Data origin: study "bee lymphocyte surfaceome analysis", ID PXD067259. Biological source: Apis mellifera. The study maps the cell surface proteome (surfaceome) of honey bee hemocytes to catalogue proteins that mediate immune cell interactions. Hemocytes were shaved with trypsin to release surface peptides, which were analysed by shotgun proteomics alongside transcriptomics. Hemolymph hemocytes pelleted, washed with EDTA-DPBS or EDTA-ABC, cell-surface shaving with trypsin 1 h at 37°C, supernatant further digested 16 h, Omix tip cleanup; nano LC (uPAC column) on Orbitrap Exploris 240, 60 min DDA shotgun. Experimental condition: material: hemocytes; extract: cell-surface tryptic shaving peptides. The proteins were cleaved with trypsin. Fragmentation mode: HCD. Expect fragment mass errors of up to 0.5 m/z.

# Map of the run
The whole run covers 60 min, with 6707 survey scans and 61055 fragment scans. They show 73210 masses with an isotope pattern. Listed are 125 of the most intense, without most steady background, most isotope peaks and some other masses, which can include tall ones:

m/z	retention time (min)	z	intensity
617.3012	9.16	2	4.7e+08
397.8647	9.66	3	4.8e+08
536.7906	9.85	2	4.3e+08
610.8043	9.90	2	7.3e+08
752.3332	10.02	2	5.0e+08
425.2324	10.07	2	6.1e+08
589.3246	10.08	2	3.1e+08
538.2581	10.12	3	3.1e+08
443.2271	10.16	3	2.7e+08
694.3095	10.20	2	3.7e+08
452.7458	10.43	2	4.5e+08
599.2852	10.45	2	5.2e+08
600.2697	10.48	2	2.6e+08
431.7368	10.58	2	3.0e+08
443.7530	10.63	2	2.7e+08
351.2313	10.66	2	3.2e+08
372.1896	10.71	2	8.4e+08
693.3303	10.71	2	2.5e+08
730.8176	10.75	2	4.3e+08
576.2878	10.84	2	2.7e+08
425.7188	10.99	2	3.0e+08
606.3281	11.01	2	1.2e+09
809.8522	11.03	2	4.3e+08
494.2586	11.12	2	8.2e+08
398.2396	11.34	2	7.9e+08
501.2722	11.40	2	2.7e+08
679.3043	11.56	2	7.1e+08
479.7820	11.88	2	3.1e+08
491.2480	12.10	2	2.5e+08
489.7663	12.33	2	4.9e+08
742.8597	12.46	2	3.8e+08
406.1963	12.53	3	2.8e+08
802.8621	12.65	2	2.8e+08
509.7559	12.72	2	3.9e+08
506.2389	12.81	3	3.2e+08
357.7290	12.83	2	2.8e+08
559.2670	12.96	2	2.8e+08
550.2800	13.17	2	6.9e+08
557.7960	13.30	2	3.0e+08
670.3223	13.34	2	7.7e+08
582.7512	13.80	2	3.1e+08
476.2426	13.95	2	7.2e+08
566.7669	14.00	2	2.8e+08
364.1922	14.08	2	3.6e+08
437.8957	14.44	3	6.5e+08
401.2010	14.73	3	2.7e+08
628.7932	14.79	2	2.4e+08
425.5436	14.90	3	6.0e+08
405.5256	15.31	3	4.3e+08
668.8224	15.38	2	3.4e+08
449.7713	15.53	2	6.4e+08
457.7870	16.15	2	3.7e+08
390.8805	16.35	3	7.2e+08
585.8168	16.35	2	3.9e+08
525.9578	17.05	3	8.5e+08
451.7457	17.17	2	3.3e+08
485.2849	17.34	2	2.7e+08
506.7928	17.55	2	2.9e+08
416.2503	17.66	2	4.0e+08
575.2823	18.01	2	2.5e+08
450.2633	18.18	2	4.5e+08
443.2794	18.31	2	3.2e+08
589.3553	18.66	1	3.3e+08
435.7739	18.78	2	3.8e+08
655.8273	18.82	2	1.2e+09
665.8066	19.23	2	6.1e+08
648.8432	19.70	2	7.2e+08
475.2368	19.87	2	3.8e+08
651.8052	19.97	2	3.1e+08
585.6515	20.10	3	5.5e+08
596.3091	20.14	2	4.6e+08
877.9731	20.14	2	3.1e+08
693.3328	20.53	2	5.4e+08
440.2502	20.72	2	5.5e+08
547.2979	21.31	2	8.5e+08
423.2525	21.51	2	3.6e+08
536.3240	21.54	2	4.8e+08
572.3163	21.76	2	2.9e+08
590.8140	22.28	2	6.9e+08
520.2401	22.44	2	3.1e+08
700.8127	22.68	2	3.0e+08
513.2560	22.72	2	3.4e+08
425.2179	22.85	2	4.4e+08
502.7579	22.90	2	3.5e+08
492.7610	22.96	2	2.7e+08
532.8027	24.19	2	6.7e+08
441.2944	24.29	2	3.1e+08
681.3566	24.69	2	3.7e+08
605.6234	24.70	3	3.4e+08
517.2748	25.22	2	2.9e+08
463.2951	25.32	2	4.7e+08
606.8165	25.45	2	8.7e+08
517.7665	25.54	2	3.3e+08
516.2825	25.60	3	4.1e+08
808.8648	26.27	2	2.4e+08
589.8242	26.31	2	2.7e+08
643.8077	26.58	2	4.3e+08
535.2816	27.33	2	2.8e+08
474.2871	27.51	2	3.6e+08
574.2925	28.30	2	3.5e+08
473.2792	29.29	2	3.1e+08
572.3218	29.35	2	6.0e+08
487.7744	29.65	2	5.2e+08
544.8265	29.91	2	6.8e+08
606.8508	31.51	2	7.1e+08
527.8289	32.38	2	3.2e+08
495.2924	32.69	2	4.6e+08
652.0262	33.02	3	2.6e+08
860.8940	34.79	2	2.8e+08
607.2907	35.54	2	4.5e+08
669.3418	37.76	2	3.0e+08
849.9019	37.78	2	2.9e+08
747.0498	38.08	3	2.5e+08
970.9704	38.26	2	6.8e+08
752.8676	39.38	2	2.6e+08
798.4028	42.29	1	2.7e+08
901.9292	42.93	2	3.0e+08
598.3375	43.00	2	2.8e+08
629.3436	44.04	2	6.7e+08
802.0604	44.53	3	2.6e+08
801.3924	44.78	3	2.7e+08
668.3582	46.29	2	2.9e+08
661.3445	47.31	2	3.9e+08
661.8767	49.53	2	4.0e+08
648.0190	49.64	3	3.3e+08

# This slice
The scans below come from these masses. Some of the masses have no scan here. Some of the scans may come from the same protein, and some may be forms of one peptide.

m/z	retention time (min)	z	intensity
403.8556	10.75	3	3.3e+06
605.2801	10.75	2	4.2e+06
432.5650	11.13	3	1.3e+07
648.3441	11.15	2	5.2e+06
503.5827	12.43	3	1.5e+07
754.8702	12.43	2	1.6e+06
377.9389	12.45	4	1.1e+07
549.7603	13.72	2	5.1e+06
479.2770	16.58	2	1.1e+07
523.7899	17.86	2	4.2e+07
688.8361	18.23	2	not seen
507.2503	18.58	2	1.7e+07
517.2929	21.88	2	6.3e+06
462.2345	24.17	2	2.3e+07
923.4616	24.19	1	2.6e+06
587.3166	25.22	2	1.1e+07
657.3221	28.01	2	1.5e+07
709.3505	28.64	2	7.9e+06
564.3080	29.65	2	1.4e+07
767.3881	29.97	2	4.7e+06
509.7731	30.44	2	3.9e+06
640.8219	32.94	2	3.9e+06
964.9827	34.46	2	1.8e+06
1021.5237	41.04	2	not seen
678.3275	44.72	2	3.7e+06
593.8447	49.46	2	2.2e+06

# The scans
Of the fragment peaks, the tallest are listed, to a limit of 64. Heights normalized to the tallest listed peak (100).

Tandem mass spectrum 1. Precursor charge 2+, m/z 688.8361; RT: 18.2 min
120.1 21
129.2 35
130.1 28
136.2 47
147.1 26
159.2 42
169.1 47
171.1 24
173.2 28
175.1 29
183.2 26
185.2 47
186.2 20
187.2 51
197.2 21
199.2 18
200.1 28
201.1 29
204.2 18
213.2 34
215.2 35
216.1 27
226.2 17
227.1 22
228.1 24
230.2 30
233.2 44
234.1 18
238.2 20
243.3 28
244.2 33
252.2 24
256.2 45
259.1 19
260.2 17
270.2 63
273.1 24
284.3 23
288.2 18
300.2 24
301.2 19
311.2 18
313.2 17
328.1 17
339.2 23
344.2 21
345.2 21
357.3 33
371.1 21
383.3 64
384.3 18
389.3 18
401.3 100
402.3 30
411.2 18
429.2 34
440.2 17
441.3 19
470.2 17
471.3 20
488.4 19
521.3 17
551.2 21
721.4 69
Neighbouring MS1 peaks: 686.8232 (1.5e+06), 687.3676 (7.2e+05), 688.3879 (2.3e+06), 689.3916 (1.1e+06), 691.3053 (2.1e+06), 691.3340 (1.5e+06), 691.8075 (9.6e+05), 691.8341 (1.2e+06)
Peak labels: 171.1 b2+ | 175.1 y1+ | 273.1 y2-NH3+ | 300.2 b3+ | 411.2 b4-H2O+ | 429.2 b4+ | 551.2 y5+ | 721.4 y7+
Plausible peptides:
1. IGEENLGLSSSDR, medium, 75%
Protein: Fatty acyl-CoA reductase (LOC725187, A0A7M6UQ04), if the peptide is right

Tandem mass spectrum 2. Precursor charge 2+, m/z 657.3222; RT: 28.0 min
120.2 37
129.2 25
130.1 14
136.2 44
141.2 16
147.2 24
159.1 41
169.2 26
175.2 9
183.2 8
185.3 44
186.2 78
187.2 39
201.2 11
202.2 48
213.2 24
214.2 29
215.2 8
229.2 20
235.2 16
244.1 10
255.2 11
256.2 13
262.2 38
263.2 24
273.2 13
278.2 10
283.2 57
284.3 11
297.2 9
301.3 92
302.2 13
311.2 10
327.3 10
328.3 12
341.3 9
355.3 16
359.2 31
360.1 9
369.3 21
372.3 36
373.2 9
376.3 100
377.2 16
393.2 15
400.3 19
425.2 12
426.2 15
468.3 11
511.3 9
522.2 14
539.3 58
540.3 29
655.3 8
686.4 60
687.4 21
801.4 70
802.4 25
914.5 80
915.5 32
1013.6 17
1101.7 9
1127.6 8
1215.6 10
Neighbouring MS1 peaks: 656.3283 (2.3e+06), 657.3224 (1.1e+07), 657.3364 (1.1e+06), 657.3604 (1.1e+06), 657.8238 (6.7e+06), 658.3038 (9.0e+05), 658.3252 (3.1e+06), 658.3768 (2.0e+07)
Peak labels: 120.2 Imm-F | 129.2 y1-H2O+ | 136.2 Imm-Y | 147.2 y1+ | 159.1 a2+ | 169.2 b2-H2O+ | 262.2 y2+ | 273.2 a3+ | 283.2 b3-H2O+ | 301.3 b3+ | 359.2 y3-NH3+ | 360.1 y3-NH3+ isotope | 372.3 a4+ | 376.3 y3+ | 377.2 y3+ isotope | 400.3 b4+ | 539.3 y4+ | 686.4 y5+ | 687.4 y5+ isotope | 801.4 y6+ | 802.4 y6+ isotope | 914.5 y7+ | 915.5 y7+ isotope | 1013.6 y8+ | 1127.6 y9+
Plausible peptides:
1. VSNVIDFYNDK, high, 99%
Protein: Fatty acyl-CoA reductase (LOC725187, A0A7M6UQ04)

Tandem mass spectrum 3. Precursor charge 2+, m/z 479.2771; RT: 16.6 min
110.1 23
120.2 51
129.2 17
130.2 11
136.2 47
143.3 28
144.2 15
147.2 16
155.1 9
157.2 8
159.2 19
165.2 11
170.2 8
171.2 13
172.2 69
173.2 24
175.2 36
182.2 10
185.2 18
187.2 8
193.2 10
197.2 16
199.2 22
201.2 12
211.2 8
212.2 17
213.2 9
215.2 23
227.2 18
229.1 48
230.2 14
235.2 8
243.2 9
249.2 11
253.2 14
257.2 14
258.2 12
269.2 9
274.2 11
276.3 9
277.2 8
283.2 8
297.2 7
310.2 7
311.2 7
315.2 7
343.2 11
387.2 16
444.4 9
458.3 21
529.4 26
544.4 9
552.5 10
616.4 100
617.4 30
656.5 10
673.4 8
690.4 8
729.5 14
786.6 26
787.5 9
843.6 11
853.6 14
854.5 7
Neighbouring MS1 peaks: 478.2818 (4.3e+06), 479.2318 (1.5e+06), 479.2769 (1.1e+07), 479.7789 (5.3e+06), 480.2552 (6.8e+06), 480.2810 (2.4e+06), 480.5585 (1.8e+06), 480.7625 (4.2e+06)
Peak labels: 155.1 b2-NH3+ | 157.2 y1-H2O+ | 172.2 b2+ | 175.2 y1+ | 201.2 a3+ | 211.2 b3-H2O+ | 212.2 b3-NH3+ | 229.1 b3+ | 257.2 y2-NH3+ | 274.2 y2+ | 387.2 y3+ | 458.3 y4+ | 529.4 y5+ | 616.4 y6+ | 617.4 y6+ isotope | 656.5 a8+ | 729.5 y7+ | 786.6 y8+ | 787.5 y8+ isotope | 843.6 y9+
Plausible peptides:
1. NGGISAAIVR, high, 99%
Protein: Fatty acyl-CoA reductase (LOC725187, A0A7M6UQ04)

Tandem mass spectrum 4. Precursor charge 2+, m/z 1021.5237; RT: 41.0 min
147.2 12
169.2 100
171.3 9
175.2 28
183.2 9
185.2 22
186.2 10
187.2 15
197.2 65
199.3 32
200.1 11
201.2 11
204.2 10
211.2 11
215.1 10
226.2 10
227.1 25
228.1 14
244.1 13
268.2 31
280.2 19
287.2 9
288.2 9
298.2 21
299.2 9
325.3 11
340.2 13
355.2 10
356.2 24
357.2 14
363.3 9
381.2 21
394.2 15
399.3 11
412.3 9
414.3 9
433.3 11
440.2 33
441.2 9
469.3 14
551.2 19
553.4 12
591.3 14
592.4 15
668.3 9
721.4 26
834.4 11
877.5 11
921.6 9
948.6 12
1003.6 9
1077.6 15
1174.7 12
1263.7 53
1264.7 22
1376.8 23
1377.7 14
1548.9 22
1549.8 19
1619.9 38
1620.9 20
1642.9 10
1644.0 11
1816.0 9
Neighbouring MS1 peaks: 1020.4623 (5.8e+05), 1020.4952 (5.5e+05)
Peak labels: 175.2 y1+ | 199.3 a2+ | 227.1 b2+ | 551.2 y5+ | 721.4 y7+ | 834.4 y8+ | 948.6 y9+ | 1077.6 y10+ | 1263.7 y12+ | 1264.7 y12+ isotope | 1376.8 y13+ | 1377.7 y13+ isotope | 1548.9 y15+ | 1549.8 y15+ isotope | 1619.9 y16+ | 1620.9 y16+ isotope | 1816.0 y18+
Plausible peptides:
1. LIPVAGDIGEENLGLSSSDR, high, 99%
Protein: Fatty acyl-CoA reductase (LOC725187, A0A7M6UQ04)

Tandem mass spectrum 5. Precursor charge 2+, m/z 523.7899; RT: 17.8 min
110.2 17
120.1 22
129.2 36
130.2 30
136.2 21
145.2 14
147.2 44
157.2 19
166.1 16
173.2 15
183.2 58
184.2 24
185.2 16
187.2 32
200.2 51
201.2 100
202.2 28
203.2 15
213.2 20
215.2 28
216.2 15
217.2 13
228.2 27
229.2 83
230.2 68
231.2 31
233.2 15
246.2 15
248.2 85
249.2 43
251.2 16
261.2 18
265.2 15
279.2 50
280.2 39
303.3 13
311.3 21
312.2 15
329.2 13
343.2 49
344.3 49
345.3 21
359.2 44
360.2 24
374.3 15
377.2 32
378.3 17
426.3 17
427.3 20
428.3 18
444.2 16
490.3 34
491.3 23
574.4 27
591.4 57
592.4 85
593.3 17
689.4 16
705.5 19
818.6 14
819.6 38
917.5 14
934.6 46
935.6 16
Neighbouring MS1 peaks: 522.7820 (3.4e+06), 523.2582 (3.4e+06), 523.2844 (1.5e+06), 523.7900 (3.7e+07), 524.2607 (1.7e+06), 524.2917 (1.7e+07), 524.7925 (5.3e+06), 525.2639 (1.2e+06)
Peak labels: 129.2 y1-H2O+ | 147.2 y1+ | 201.2 a2+ | 229.2 b2+ | 248.2 y2+ | 343.2 b3+ | 377.2 y3+ | 490.3 y4+ | 574.4 y5-NH3+ | 591.4 y5+ | 818.6 y7+
Plausible peptides:
1. LDNITLETK, high, 99%
Protein: Fatty acyl-CoA reductase (LOC725187, A0A7M6UQ04)

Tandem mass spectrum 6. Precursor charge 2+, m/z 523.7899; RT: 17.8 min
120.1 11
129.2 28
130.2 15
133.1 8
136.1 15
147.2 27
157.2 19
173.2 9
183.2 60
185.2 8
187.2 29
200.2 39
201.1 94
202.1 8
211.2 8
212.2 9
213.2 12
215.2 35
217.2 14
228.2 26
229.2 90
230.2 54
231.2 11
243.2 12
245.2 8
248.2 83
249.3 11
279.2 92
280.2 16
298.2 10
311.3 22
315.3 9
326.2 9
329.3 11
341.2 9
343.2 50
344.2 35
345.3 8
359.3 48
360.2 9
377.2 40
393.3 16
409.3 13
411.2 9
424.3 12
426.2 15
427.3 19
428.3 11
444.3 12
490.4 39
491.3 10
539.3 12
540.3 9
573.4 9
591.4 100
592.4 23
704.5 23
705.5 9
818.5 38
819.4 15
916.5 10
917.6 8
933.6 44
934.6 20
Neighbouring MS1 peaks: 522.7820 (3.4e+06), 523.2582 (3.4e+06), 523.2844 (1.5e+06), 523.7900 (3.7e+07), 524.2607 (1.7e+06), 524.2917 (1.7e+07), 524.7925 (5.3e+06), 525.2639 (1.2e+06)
The same precursor as scan 5 and at about the same time. Shared peaks include scan 5's b2+, b3+, y1+, y2+, y3+, y4+, y5+ and y7+.
Peak labels: 129.2 y1-H2O+ | 147.2 y1+ | 201.1 a2+ | 211.2 b2-H2O+ | 229.2 b2+ | 248.2 y2+ | 315.3 a3+ | 326.2 b3-NH3+ | 343.2 b3+ | 359.3 y3-H2O+ | 377.2 y3+ | 490.4 y4+ | 491.3 y4+ isotope | 539.3 b5-H2O+ | 573.4 y5-H2O+ | 591.4 y5+ | 592.4 y5+ isotope | 704.5 y6+ | 705.5 y6+ isotope | 818.5 y7+ | 819.4 y7+ isotope | 916.5 y8-NH3+ | 933.6 y8+ | 934.6 y8+ isotope
Plausible peptides:
1. LDNITLETK, high, 99%
Protein: Fatty acyl-CoA reductase (LOC725187, A0A7M6UQ04)

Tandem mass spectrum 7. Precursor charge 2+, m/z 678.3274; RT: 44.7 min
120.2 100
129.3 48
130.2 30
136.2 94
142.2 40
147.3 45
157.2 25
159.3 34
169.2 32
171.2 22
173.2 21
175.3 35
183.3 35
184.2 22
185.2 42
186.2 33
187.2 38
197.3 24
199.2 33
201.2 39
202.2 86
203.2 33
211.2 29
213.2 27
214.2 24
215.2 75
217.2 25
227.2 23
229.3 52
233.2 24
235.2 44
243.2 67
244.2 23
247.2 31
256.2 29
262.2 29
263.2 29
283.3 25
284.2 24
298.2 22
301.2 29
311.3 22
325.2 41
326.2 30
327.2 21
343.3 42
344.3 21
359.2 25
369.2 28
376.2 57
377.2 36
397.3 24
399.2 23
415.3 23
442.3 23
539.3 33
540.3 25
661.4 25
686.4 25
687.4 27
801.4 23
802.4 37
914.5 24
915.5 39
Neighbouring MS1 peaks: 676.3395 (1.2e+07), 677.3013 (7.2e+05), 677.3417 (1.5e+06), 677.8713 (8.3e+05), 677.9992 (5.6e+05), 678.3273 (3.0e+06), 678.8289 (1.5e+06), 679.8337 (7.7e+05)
Compared with scan 2, the neutral mass is about 42.01 Da heavier. Shared peaks include that scan's y1+, y2+, y3+, y4+, y5+, y6+ and y7+. Shifted by that mass: scan 2's b3+ to 343.3, b4+ to 442.3.
Peak labels: 120.2 Imm-F | 129.3 y1-H2O+ | 136.2 Imm-Y | 142.2 b1+ | 147.3 y1+ | 201.2 a2+ | 211.2 b2-H2O+ | 229.3 b2+ | 262.2 y2+ | 325.2 b3-H2O+ | 343.3 b3+ | 359.2 y3-NH3+ | 376.2 y3+ | 442.3 b4+ | 539.3 y4+ | 686.4 y5+ | 801.4 y6+ | 914.5 y7+
Plausible peptides:
1. [Acetyl]-VSNVIDFYNDK, high, 99%
Protein: Fatty acyl-CoA reductase (LOC725187, A0A7M6UQ04)

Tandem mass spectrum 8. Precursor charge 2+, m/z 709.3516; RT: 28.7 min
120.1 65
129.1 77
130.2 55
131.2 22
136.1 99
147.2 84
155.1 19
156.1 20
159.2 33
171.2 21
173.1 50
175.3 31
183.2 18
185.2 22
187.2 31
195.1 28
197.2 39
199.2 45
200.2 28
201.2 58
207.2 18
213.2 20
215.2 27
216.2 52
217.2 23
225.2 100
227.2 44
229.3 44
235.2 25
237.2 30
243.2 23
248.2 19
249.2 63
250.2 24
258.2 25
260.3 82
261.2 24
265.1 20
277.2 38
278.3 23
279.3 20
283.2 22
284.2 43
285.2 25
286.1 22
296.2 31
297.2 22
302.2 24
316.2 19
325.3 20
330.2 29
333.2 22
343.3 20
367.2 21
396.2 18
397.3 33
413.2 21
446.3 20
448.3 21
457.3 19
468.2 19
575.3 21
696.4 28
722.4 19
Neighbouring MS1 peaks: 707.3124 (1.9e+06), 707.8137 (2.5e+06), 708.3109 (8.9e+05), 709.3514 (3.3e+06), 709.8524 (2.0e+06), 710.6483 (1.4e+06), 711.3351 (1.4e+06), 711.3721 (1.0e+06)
Peak labels: 120.1 Imm-F | 129.1 y1-H2O+ | 147.2 y1+ | 197.2 a2+ | 207.2 b2-H2O+ | 225.2 b2+ | 243.2 y2-NH3+ | 260.3 y2+ | 296.2 b3+ | 367.2 b4+ | 446.3 y4+ | 468.2 b5+ | 575.3 y5+ | 696.4 b7+ | 722.4 y6+
Plausible peptides:
1. HSAATLDFEADLK, high, 99%
Protein: Fatty acyl-CoA reductase (LOC725187, A0A7M6UQ04)

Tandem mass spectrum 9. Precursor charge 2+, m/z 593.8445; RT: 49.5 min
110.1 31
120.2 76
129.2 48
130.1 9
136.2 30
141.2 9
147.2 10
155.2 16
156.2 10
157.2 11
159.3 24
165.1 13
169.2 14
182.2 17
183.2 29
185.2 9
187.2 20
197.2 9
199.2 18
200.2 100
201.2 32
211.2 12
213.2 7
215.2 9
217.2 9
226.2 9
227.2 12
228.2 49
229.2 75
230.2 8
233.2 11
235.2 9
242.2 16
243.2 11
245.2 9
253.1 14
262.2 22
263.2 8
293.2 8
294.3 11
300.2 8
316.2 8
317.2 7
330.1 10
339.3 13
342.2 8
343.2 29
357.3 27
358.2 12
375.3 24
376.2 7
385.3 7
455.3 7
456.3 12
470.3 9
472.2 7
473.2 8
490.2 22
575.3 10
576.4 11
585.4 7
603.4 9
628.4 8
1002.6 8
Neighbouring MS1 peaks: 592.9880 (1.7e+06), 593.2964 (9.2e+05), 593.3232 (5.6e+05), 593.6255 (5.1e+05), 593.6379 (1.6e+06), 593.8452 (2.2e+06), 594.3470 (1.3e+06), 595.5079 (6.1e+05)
Peak labels: 120.2 Imm-F | 200.2 a2+ | 211.2 b2-NH3+ or y2-H2O+ | 228.2 b2+ | 229.2 y2+ | 293.2 y5++ | 339.3 y3-H2O+ | 357.3 y3+ | 375.3 b3+ | 376.2 b3+ isotope | 470.3 y4+ | 472.2 b4-NH3+
Plausible peptides:
1. NLFNLDIKPL, high, 99%
Protein: Fatty acyl-CoA reductase (LOC725187, A0A7M6UQ04)

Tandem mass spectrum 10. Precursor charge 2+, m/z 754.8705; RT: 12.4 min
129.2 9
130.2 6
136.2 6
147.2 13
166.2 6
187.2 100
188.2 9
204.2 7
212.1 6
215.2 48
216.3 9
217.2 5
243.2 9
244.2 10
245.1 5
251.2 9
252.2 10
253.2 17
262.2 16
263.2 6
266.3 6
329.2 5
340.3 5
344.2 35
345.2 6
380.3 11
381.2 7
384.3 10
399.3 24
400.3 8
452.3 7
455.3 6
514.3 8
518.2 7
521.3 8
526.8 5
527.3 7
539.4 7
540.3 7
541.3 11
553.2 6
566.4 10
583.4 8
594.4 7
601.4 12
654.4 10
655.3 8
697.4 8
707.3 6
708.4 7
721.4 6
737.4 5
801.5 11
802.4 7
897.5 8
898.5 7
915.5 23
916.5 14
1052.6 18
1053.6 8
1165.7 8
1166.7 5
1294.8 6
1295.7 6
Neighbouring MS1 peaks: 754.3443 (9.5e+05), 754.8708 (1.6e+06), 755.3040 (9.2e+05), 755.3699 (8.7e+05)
Peak labels: 129.2 y1-H2O+ | 147.2 y1+ | 187.2 a2+ | 215.2 b2+ | 244.2 y2-H2O+ | 262.2 y2+ | 344.2 b3+ | 399.3 y3+ | 400.3 y3+ isotope | 514.3 y4+ | 526.8 y9++ | 566.4 a5+ | 583.4 y10++ or y5-H2O+ | 594.4 b5+ | 601.4 y5+ | 697.4 y6-NH3+ | 708.4 b6+ | 801.5 y7+ | 802.4 y7+ isotope | 897.5 y8-H2O+ | 915.5 y8+ | 916.5 y8+ isotope | 1052.6 y9+ | 1053.6 y9+ isotope | 1165.7 y10+ | 1166.7 y10+ isotope | 1294.8 y11+ | 1295.7 y11+ isotope
Plausible peptides:
1. TIELHNSLSDHDK, high, 99%
Protein: Fatty acyl-CoA reductase (LOC725187, A0A7M6UQ04)

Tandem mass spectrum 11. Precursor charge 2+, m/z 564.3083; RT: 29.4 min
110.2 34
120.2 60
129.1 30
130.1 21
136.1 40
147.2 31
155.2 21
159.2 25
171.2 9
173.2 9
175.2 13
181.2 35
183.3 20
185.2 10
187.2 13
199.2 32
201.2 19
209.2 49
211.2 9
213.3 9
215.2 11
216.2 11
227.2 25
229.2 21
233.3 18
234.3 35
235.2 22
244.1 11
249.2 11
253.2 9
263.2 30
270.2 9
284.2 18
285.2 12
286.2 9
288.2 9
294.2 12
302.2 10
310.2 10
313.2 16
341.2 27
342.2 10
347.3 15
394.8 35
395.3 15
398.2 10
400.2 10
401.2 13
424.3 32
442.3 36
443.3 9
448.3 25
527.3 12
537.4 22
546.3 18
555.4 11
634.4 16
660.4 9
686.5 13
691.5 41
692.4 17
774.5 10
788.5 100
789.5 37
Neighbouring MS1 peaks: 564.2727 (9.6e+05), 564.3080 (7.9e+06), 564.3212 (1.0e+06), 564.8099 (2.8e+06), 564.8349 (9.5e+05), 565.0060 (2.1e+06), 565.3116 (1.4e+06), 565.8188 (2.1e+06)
Peak labels: 129.1 y1-H2O+ | 147.2 y1+ | 159.2 Imm-W | 199.2 a2+ | 209.2 b2-H2O+ | 227.2 b2+ | 234.3 y2+ | 347.3 y3+ | 394.8 y7++ | 448.3 y4+ | 555.4 p-H2O++ | 634.4 y5+ | 691.5 y6+ | 692.4 y6+ isotope | 788.5 y7+ | 789.5 y7+ isotope
Plausible peptides:
1. EPIPGWTISK, high, 99%
Protein: Fatty acyl-CoA reductase (LOC725187, A0A7M6UQ04)

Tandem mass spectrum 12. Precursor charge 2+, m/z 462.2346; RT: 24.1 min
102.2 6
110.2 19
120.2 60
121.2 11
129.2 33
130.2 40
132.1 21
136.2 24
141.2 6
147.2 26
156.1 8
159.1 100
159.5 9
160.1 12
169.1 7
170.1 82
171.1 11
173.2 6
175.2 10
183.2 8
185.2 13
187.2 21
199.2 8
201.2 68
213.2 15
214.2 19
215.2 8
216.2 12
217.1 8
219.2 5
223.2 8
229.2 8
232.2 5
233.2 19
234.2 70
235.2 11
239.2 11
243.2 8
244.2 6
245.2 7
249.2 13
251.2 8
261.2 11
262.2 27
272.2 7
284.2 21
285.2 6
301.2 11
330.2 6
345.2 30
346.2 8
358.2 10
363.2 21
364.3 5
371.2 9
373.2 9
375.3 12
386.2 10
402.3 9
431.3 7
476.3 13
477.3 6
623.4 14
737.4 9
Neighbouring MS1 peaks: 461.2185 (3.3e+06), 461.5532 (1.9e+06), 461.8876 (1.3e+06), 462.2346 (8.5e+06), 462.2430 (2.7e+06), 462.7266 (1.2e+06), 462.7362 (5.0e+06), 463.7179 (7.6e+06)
Peak labels: 120.2 Imm-F | 129.2 y1-H2O+ | 130.2 y1-NH3+ | 147.2 y1+ | 216.2 y2-H2O+ | 234.2 y2+ | 284.2 b2-NH3+ | 301.2 b2+ | 345.2 y3-H2O+ | 363.2 y3+ | 364.3 y3+ isotope | 431.3 b3-NH3+ | 476.3 y4+ | 623.4 y5+ | 737.4 y6+
Plausible peptides:
1. WNFIESK, high, 99%
Protein: Fatty acyl-CoA reductase (LOC725187, A0A7M6UQ04)

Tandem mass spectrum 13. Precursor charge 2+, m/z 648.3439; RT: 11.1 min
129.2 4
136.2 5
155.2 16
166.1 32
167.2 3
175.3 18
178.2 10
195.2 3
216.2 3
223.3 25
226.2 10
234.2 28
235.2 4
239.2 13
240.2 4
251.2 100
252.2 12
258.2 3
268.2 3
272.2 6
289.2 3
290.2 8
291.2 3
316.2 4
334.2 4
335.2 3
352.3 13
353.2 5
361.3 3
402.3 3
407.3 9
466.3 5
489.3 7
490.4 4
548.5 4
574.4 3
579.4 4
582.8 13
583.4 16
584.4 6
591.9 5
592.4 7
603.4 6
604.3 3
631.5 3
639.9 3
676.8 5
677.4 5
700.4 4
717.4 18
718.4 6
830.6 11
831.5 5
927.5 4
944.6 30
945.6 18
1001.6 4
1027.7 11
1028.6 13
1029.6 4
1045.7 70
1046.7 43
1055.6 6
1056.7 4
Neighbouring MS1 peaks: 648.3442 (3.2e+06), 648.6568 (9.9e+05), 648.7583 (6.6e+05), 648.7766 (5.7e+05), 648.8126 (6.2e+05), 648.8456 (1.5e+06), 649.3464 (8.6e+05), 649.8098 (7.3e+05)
Peak labels: 175.3 y1+ | 223.3 a2+ | 234.2 b2-NH3+ | 251.2 b2+ | 272.2 y2-NH3+ | 289.2 y2+ | 334.2 b3-H2O+ | 352.3 b3+ | 402.3 y3+ | 466.3 b4+ | 489.3 y4+ | 579.4 b5+ | 591.9 y10++ | 603.4 y5+ | 700.4 y6-NH3+ | 717.4 y6+ | 718.4 y6+ isotope | 830.6 y7+ | 831.5 y7+ isotope | 927.5 y8-NH3+ | 944.6 y8+ | 945.6 y8+ isotope | 1027.7 y9-H2O+ | 1028.6 y9-NH3+ | 1029.6 y9-NH3+ isotope | 1045.7 y9+ | 1046.7 y9+ isotope
Plausible peptides:
1. LHTNINNSLNR, high, 99%
Protein: Fatty acyl-CoA reductase (LOC725187, A0A7M6UQ04)

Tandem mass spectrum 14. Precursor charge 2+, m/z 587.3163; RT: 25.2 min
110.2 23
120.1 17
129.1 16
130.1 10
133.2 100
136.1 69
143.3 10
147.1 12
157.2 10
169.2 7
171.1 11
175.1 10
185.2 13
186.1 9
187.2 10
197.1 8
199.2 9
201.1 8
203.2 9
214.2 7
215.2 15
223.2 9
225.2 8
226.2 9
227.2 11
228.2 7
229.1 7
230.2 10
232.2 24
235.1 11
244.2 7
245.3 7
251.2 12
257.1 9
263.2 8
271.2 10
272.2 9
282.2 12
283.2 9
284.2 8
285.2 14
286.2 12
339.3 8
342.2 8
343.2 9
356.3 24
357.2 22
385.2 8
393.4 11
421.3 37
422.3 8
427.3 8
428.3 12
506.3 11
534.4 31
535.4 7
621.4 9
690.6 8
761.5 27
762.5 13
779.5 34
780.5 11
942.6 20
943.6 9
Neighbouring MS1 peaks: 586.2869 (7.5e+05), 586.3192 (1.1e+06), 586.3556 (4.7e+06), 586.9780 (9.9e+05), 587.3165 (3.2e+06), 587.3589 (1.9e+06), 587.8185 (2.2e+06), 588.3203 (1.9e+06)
Peak labels: 110.2 Imm-H | 133.2 y1+ | 136.1 Imm-Y | 157.2 a2+ | 185.2 b2+ | 214.2 y2-H2O+ | 215.2 y2-NH3+ | 232.2 y2+ | 284.2 b3+ | 393.4 a4+ | 421.3 b4+ | 422.3 b4+ isotope | 534.4 b5+ | 621.4 b6+ | 761.5 b8-H2O+ | 762.5 b8-H2O+ isotope | 779.5 b8+ | 780.5 b8+ isotope | 942.6 b9+ | 943.6 b9+ isotope
Plausible peptides:
1. ALVHISSAYVN, high, 99%
Protein: Fatty acyl-CoA reductase (LOC725187, A0A7M6UQ04)

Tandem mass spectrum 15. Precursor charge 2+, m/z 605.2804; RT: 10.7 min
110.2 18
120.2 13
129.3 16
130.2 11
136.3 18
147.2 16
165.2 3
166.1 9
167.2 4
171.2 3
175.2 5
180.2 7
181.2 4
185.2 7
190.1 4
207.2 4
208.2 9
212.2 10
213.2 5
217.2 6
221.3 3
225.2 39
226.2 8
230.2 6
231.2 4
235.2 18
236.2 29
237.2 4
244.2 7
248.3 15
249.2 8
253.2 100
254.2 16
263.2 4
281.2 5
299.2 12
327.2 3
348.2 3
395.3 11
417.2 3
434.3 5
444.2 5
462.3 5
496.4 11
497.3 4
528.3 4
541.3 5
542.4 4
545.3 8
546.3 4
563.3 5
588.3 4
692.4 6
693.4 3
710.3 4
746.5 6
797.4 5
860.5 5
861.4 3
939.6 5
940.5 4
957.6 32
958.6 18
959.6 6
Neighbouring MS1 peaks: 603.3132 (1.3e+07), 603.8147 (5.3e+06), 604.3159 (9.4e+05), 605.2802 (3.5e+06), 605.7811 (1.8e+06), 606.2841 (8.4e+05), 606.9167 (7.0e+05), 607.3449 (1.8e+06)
Peak labels: 110.2 Imm-H | 120.2 Imm-F | 129.3 y1-H2O+ | 136.3 Imm-Y | 147.2 y1+ | 225.2 a2+ | 230.2 y2-H2O+ | 235.2 b2-H2O+ | 236.2 b2-NH3+ | 248.3 y2+ | 253.2 b2+ | 395.3 y3+ | 496.4 y4+ | 497.3 y4+ isotope | 746.5 y6+ | 797.4 b7-H2O+ | 860.5 y7+ | 861.4 y7+ isotope | 939.6 y8-H2O+ | 957.6 y8+ | 958.6 y8+ isotope
Plausible peptides:
1. DHPNSYTFTK, high, 99%
Protein: Fatty acyl-CoA reductase (LOC725187, A0A7M6UQ04)

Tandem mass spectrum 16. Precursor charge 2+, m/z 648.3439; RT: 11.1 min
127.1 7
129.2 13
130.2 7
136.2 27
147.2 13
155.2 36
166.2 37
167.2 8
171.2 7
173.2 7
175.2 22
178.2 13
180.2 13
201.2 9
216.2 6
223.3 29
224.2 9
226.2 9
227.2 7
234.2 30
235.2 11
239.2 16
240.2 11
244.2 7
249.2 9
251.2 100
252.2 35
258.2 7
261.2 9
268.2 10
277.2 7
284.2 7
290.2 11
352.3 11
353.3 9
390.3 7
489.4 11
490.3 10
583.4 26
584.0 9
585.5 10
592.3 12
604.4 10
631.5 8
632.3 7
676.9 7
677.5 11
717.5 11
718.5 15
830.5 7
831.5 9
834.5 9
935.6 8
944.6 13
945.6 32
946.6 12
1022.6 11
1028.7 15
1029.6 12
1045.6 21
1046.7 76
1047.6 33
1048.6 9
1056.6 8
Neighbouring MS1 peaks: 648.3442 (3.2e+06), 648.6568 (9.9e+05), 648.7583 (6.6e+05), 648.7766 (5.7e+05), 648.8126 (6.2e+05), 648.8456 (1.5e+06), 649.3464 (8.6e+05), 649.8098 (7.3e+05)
Same precursor as scan 13 and at about the same time. The peaks in common include that scan's b2+, b3+, y1+, y4+, y6+, y7+, y8+ and y9+.
Peak labels: 175.2 y1+ | 223.3 a2+ | 251.2 b2+ | 290.2 b5++ | 352.3 b3+ | 489.4 y4+ | 717.5 y6+ | 830.5 y7+ | 944.6 y8+ | 1045.6 y9+
Plausible peptides:
1. LHTNINNSLNR, high, 99%
Protein: Fatty acyl-CoA reductase (LOC725187, A0A7M6UQ04)

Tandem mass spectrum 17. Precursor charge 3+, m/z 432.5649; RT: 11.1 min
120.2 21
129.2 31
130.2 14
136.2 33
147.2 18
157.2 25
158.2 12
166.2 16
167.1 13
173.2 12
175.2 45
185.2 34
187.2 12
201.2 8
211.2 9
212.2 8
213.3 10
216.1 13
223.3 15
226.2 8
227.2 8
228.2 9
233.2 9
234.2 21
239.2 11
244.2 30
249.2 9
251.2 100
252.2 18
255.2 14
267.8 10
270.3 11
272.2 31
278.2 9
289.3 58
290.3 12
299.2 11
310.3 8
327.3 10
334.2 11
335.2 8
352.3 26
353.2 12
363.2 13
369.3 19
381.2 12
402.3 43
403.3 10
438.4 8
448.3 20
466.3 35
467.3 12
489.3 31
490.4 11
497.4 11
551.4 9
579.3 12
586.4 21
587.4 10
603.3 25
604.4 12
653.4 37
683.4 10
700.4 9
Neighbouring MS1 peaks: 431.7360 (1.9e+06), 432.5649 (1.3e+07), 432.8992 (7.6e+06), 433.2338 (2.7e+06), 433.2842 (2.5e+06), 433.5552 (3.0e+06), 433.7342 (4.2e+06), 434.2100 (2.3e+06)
The same neutral mass as scan 13, at another charge and at about the same time. Recurring here: that scan's b3+, b4+, b5+, y1+, y2+, y3+, y4+ and y5+.
Peak labels: 175.2 y1+ | 223.3 a2+ | 233.2 b2-H2O+ | 251.2 b2+ | 272.2 y2-NH3+ | 289.3 y2+ | 334.2 b3-H2O+ | 352.3 b3+ | 402.3 y3+ | 403.3 y3+ isotope | 466.3 b4+ | 467.3 b4+ isotope | 489.3 y4+ | 490.4 y4+ isotope | 579.3 b5+ | 603.3 y5+ | 604.4 y5+ isotope
Plausible peptides:
1. LHTNINNSLNR, high, 99%
Protein: Fatty acyl-CoA reductase (LOC725187, A0A7M6UQ04)

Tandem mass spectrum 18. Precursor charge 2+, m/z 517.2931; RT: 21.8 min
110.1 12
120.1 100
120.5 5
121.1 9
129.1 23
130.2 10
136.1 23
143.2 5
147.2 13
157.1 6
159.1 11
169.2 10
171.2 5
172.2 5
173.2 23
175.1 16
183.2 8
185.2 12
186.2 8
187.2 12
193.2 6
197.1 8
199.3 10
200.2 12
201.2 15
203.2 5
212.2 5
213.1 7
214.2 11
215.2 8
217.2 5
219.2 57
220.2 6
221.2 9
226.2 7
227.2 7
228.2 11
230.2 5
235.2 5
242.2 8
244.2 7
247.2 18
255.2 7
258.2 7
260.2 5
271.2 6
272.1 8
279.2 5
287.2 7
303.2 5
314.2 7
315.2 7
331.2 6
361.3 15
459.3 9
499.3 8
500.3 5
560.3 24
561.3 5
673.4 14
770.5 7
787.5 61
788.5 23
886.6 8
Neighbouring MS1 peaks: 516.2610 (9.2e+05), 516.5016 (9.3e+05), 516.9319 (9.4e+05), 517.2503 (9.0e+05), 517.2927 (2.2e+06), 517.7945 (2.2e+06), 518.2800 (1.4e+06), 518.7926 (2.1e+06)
Peak labels: 157.1 y1-H2O+ | 175.1 y1+ | 219.2 a2+ | 247.2 b2+ | 314.2 y3-NH3+ | 331.2 y3+ | 361.3 b3+ | 459.3 y4+ | 560.3 y5+ | 561.3 y5+ isotope | 673.4 y6+ | 770.5 y7-NH3+ | 787.5 y7+ | 788.5 y7+ isotope | 886.6 y8+
Plausible peptides:
1. FVNLTQGVR, high, 99%
Protein: Fatty acyl-CoA reductase (LOC725187, A0A7M6UQ04)

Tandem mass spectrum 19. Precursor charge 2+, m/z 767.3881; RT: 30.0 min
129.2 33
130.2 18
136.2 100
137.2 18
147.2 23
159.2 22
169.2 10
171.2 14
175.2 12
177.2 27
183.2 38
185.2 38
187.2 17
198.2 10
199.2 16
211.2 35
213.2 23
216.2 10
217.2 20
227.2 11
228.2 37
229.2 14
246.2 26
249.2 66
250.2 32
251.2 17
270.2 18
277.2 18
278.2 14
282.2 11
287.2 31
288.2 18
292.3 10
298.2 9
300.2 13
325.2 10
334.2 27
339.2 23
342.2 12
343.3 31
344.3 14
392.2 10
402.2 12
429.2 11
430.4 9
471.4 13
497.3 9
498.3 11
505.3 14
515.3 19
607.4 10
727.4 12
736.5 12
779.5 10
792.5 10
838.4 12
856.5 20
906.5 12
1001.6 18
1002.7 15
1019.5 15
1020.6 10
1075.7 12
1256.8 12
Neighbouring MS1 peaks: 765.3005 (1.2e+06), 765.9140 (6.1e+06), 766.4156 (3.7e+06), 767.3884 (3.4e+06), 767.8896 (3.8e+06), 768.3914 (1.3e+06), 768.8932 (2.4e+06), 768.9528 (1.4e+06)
Peak labels: 136.2 Imm-Y | 159.2 y2-H2O+ | 177.2 y2+ | 211.2 b2-NH3+ | 228.2 b2+ | 287.2 y3-H2O+ | 325.2 b3-NH3+ | 342.2 b3+ | 497.3 y5-H2O+ | 498.3 y5-NH3+ | 505.3 b4+ | 515.3 y5+ | 779.5 y7+ | 838.4 b7-H2O+ | 856.5 b7+ | 1001.6 b8-H2O+ | 1019.5 b8+ | 1020.6 b8+ isotope
Plausible peptides:
1. INNYLHTYPLQSA, high, 99%
Protein: Fatty acyl-CoA reductase (LOC725187, A0A7M6UQ04)

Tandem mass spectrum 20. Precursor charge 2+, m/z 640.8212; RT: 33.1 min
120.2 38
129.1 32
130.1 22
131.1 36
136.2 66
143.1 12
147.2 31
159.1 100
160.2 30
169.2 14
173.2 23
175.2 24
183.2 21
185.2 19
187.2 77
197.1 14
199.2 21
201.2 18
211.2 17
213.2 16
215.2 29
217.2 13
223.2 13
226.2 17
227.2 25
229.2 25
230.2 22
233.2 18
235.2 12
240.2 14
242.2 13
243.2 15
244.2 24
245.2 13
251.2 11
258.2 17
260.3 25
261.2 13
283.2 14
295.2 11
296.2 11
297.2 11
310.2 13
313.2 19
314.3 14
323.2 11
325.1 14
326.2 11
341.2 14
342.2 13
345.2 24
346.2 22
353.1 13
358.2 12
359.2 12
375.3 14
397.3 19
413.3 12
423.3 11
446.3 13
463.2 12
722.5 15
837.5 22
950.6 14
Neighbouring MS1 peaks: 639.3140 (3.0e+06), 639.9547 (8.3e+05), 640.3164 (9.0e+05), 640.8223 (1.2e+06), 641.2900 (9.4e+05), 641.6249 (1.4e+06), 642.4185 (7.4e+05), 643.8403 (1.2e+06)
Against scan 8, this peptide measures about 137.06 Da lighter. Recurring here: scan 8's y1+, y2+, y4+ and y6+. Moved by the same mass: scan 8's b3+ to 159.1 (b2+ here), b4+ to 230.2 (b3+ here).
Peak labels: 120.2 Imm-F | 129.1 y1-H2O+ | 131.1 a2+ | 147.2 y1+ | 159.1 b2+ | 230.2 b3+ | 260.3 y2+ | 313.2 b4-H2O+ | 375.3 y3+ | 446.3 y4+ | 722.5 y6+ | 837.5 y7+ | 950.6 y8+
Plausible peptides:
1. SAATLDFEADLK, high, 99%
Protein: Fatty acyl-CoA reductase (LOC725187, A0A7M6UQ04)

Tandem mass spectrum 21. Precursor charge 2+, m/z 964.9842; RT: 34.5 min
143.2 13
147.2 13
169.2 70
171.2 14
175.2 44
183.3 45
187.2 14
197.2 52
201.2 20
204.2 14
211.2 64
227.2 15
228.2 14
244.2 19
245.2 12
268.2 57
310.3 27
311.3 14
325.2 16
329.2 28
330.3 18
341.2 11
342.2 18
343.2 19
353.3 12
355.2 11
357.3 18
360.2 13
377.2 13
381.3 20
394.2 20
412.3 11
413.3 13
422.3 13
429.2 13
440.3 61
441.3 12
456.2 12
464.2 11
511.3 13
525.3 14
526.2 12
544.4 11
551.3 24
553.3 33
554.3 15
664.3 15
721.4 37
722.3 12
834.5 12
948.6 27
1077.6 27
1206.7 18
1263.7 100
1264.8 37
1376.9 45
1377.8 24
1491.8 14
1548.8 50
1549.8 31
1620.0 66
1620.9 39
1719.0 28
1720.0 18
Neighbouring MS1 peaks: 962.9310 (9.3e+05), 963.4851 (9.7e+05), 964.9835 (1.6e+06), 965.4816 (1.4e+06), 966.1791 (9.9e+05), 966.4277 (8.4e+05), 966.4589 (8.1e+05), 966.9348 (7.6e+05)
Against scan 4, the neutral mass is about 113.08 Da lighter. Shared peaks include scan 4's y7+, y8+, y9+, y10+, y12+, y13+, y15+ and y16+.
Peak labels: 175.2 y1+ | 183.3 a2+ | 211.2 b2+ | 310.3 b3+ | 353.3 a4+ | 360.2 y3-NH3+ | 377.2 y3+ | 381.3 b4+ | 464.2 y4+ | 525.3 a6+ | 551.3 y5+ | 553.3 b6+ | 554.3 b6+ isotope | 664.3 y6+ | 721.4 y7+ | 722.3 y7+ isotope | 834.5 y8+ | 948.6 y9+ | 1077.6 y10+ | 1206.7 y11+ | 1263.7 y12+ | 1264.8 y12+ isotope | 1376.9 y13+ | 1377.8 y13+ isotope | 1491.8 y14+ | 1548.8 y15+ | 1549.8 y15+ isotope | 1620.0 y16+ | 1620.9 y16+ isotope | 1719.0 y17+ | 1720.0 y17+ isotope
Plausible peptides:
1. IPVAGDIGEENLGLSSSDR, high, 99%
Protein: Fatty acyl-CoA reductase (LOC725187, A0A7M6UQ04)

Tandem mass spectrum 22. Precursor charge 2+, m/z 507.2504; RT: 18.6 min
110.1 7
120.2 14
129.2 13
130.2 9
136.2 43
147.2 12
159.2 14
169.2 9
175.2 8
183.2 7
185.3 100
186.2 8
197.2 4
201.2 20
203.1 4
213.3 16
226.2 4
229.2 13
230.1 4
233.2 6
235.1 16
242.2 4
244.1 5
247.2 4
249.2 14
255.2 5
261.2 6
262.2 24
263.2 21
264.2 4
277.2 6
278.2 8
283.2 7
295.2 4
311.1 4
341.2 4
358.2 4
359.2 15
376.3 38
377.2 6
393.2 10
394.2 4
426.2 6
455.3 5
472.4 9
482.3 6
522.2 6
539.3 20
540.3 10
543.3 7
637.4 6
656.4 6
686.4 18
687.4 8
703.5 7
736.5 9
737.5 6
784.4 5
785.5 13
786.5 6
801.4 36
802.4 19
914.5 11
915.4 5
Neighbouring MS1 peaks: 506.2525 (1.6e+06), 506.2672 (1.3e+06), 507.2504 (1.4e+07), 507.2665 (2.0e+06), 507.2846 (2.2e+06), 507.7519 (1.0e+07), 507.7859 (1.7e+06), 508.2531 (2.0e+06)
Against scan 2, the neutral mass is about 300.14 Da lighter. Recurring here: that scan's y1+, y2+, y3+, y4+, y5+, y6+ and y7+.
Peak labels: 120.2 Imm-F | 129.2 y1-H2O+ | 136.2 Imm-Y | 147.2 y1+ | 185.3 a2+ | 213.3 b2+ | 244.1 y2-H2O+ | 262.2 y2+ | 358.2 y3-H2O+ | 359.2 y3-NH3+ | 376.3 y3+ | 377.2 y3+ isotope | 522.2 y4-NH3+ | 539.3 y4+ | 686.4 y5+ | 687.4 y5+ isotope | 784.4 y6-NH3+ | 801.4 y6+ | 802.4 y6+ isotope | 914.5 y7+ | 915.4 y7+ isotope
Plausible peptides:
1. VIDFYNDK, high, 99%
Protein: Fatty acyl-CoA reductase (LOC725187, A0A7M6UQ04)

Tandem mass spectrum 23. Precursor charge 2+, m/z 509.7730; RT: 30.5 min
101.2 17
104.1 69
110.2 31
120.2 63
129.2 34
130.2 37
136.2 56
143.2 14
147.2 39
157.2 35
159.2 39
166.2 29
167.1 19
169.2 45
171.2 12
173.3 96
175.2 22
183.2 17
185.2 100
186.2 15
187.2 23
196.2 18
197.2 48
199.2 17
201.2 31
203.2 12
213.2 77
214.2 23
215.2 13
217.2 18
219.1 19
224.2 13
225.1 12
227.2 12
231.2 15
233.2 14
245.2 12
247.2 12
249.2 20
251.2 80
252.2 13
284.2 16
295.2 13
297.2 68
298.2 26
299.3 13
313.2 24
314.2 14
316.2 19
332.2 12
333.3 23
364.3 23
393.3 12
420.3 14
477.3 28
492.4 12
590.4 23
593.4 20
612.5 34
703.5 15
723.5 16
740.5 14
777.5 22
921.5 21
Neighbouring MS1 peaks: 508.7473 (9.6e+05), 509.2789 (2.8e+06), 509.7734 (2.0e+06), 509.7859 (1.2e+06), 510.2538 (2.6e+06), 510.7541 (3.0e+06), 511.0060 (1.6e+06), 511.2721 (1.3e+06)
Peak labels: 104.1 Imm-M | 129.2 y1-H2O+ | 130.2 y1-NH3+ | 147.2 y1+ | 157.2 a2+ | 159.2 Imm-W | 185.2 b2+ | 316.2 b3+ | 333.3 y2+ | 420.3 y3+ | 477.3 y4+ | 590.4 y5+ | 703.5 y6+ | 921.5 y8+
Plausible peptides:
1. PSMIIGSWK, high, 99%
Protein: Fatty acyl-CoA reductase (LOC725187, A0A7M6UQ04)

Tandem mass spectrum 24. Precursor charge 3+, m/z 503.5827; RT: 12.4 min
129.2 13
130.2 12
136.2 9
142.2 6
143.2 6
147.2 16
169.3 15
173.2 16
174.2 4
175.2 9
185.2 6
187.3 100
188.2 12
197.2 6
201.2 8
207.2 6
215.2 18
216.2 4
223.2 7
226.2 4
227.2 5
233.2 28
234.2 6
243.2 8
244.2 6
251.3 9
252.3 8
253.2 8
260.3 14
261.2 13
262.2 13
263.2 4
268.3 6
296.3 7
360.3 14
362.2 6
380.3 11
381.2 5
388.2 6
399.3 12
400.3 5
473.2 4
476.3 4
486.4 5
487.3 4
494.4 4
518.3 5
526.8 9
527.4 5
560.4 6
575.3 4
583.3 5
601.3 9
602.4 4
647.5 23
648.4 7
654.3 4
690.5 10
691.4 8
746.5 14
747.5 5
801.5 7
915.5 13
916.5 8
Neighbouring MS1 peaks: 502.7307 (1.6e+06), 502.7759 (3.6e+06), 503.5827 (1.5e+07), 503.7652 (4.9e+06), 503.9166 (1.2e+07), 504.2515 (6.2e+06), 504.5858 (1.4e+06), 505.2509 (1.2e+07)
The same neutral mass as scan 10, at another charge and at about the same time. Shared peaks include scan 10's b2+, y1+, y2+, y3+, y5+, y7+, y8+ and y9++.
Peak labels: 129.2 y1-H2O+ | 147.2 y1+ | 187.3 a2+ | 197.2 b2-H2O+ | 215.2 b2+ | 262.2 y2+ | 399.3 y3+ | 526.8 y9++ | 601.3 y5+ | 602.4 y5+ isotope | 690.5 b6-H2O+ | 801.5 y7+ | 915.5 y8+ | 916.5 y8+ isotope
Plausible peptides:
1. TIELHNSLSDHDK, high, 99%
Protein: Fatty acyl-CoA reductase (LOC725187, A0A7M6UQ04)

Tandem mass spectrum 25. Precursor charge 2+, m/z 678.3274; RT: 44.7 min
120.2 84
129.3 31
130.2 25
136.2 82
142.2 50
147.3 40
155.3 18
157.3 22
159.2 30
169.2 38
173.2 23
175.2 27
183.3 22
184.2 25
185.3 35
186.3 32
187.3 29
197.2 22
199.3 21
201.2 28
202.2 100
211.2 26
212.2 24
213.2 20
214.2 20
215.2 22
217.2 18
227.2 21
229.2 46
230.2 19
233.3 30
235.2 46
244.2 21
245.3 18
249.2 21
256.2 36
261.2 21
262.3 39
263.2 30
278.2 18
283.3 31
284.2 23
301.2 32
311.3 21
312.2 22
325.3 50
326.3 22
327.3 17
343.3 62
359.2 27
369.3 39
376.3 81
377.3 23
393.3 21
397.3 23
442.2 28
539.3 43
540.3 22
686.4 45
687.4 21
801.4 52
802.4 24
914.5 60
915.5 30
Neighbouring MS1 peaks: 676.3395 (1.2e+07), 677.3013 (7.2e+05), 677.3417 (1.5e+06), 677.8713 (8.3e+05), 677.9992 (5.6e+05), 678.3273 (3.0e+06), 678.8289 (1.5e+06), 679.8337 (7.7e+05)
Same precursor as scan 7 and at about the same time. Shared peaks include scan 7's b4+, y1+, y2+, y3+, y4+, y5+, y6+ and y7+.
Peak labels: 120.2 Imm-F | 129.3 y1-H2O+ | 136.2 Imm-Y | 142.2 b1+ | 147.3 y1+ | 201.2 a2+ | 211.2 b2-H2O+ | 229.2 b2+ | 244.2 y2-H2O+ | 262.3 y2+ | 325.3 b3-H2O+ | 343.3 b3+ | 359.2 y3-NH3+ | 376.3 y3+ | 377.3 y3+ isotope | 442.2 b4+ | 539.3 y4+ | 686.4 y5+ | 687.4 y5+ isotope | 801.4 y6+ | 802.4 y6+ isotope | 914.5 y7+ | 915.5 y7+ isotope
Plausible peptides:
1. [Acetyl]-VSNVIDFYNDK, high, 99%
Protein: Fatty acyl-CoA reductase (LOC725187, A0A7M6UQ04)

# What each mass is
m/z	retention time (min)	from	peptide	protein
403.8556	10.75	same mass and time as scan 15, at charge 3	DHPNSYTFTK	Fatty acyl-CoA reductase (A0A7M6UQ04)
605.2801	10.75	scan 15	DHPNSYTFTK	Fatty acyl-CoA reductase (A0A7M6UQ04)
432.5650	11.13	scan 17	LHTNINNSLNR	Fatty acyl-CoA reductase (A0A7M6UQ04)
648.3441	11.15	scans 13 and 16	LHTNINNSLNR	Fatty acyl-CoA reductase (A0A7M6UQ04)
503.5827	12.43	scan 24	TIELHNSLSDHDK	Fatty acyl-CoA reductase (A0A7M6UQ04)
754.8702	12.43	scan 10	TIELHNSLSDHDK	Fatty acyl-CoA reductase (A0A7M6UQ04)
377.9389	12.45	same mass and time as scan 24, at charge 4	TIELHNSLSDHDK	Fatty acyl-CoA reductase (A0A7M6UQ04)
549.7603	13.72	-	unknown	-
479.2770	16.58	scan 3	NGGISAAIVR	Fatty acyl-CoA reductase (A0A7M6UQ04)
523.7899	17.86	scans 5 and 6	LDNITLETK	Fatty acyl-CoA reductase (A0A7M6UQ04)
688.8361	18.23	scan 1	IGEENLGLSSSDR (uncertain)	Fatty acyl-CoA reductase (A0A7M6UQ04), if the peptide is right
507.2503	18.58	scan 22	VIDFYNDK	Fatty acyl-CoA reductase (A0A7M6UQ04)
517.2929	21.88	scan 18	FVNLTQGVR	Fatty acyl-CoA reductase (A0A7M6UQ04)
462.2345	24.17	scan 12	WNFIESK	Fatty acyl-CoA reductase (A0A7M6UQ04)
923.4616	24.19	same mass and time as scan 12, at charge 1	WNFIESK	Fatty acyl-CoA reductase (A0A7M6UQ04)
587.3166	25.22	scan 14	ALVHISSAYVN	Fatty acyl-CoA reductase (A0A7M6UQ04)
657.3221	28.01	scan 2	VSNVIDFYNDK	Fatty acyl-CoA reductase (A0A7M6UQ04)
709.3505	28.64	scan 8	HSAATLDFEADLK	Fatty acyl-CoA reductase (A0A7M6UQ04)
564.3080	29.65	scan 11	EPIPGWTISK	Fatty acyl-CoA reductase (A0A7M6UQ04)
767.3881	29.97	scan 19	INNYLHTYPLQSA	Fatty acyl-CoA reductase (A0A7M6UQ04)
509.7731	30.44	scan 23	PSMIIGSWK	Fatty acyl-CoA reductase (A0A7M6UQ04)
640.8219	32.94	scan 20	SAATLDFEADLK	Fatty acyl-CoA reductase (A0A7M6UQ04)
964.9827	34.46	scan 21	IPVAGDIGEENLGLSSSDR	Fatty acyl-CoA reductase (A0A7M6UQ04)
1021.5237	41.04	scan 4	LIPVAGDIGEENLGLSSSDR	Fatty acyl-CoA reductase (A0A7M6UQ04)
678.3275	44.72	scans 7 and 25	[Acetyl]-VSNVIDFYNDK	Fatty acyl-CoA reductase (A0A7M6UQ04)
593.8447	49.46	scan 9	NLFNLDIKPL	Fatty acyl-CoA reductase (A0A7M6UQ04)

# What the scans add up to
- Scans 2, 3, 4, 5, 6, 7, 8, 9, 10, 11, 12, 13, 14, 15, 16, 17, 18, 19, 20, 21, 22, 23, 24 and 25: 18 peptides of Fatty acyl-CoA reductase (LOC725187, A0A7M6UQ04). These scans cover residues 2-12, 81-100, 112-124, 149-159, 186-194, 201-210, 219-247, 315-334, 380-390, 406-428 and 434-442 of its 507 residues. Scan 1 may belong here too.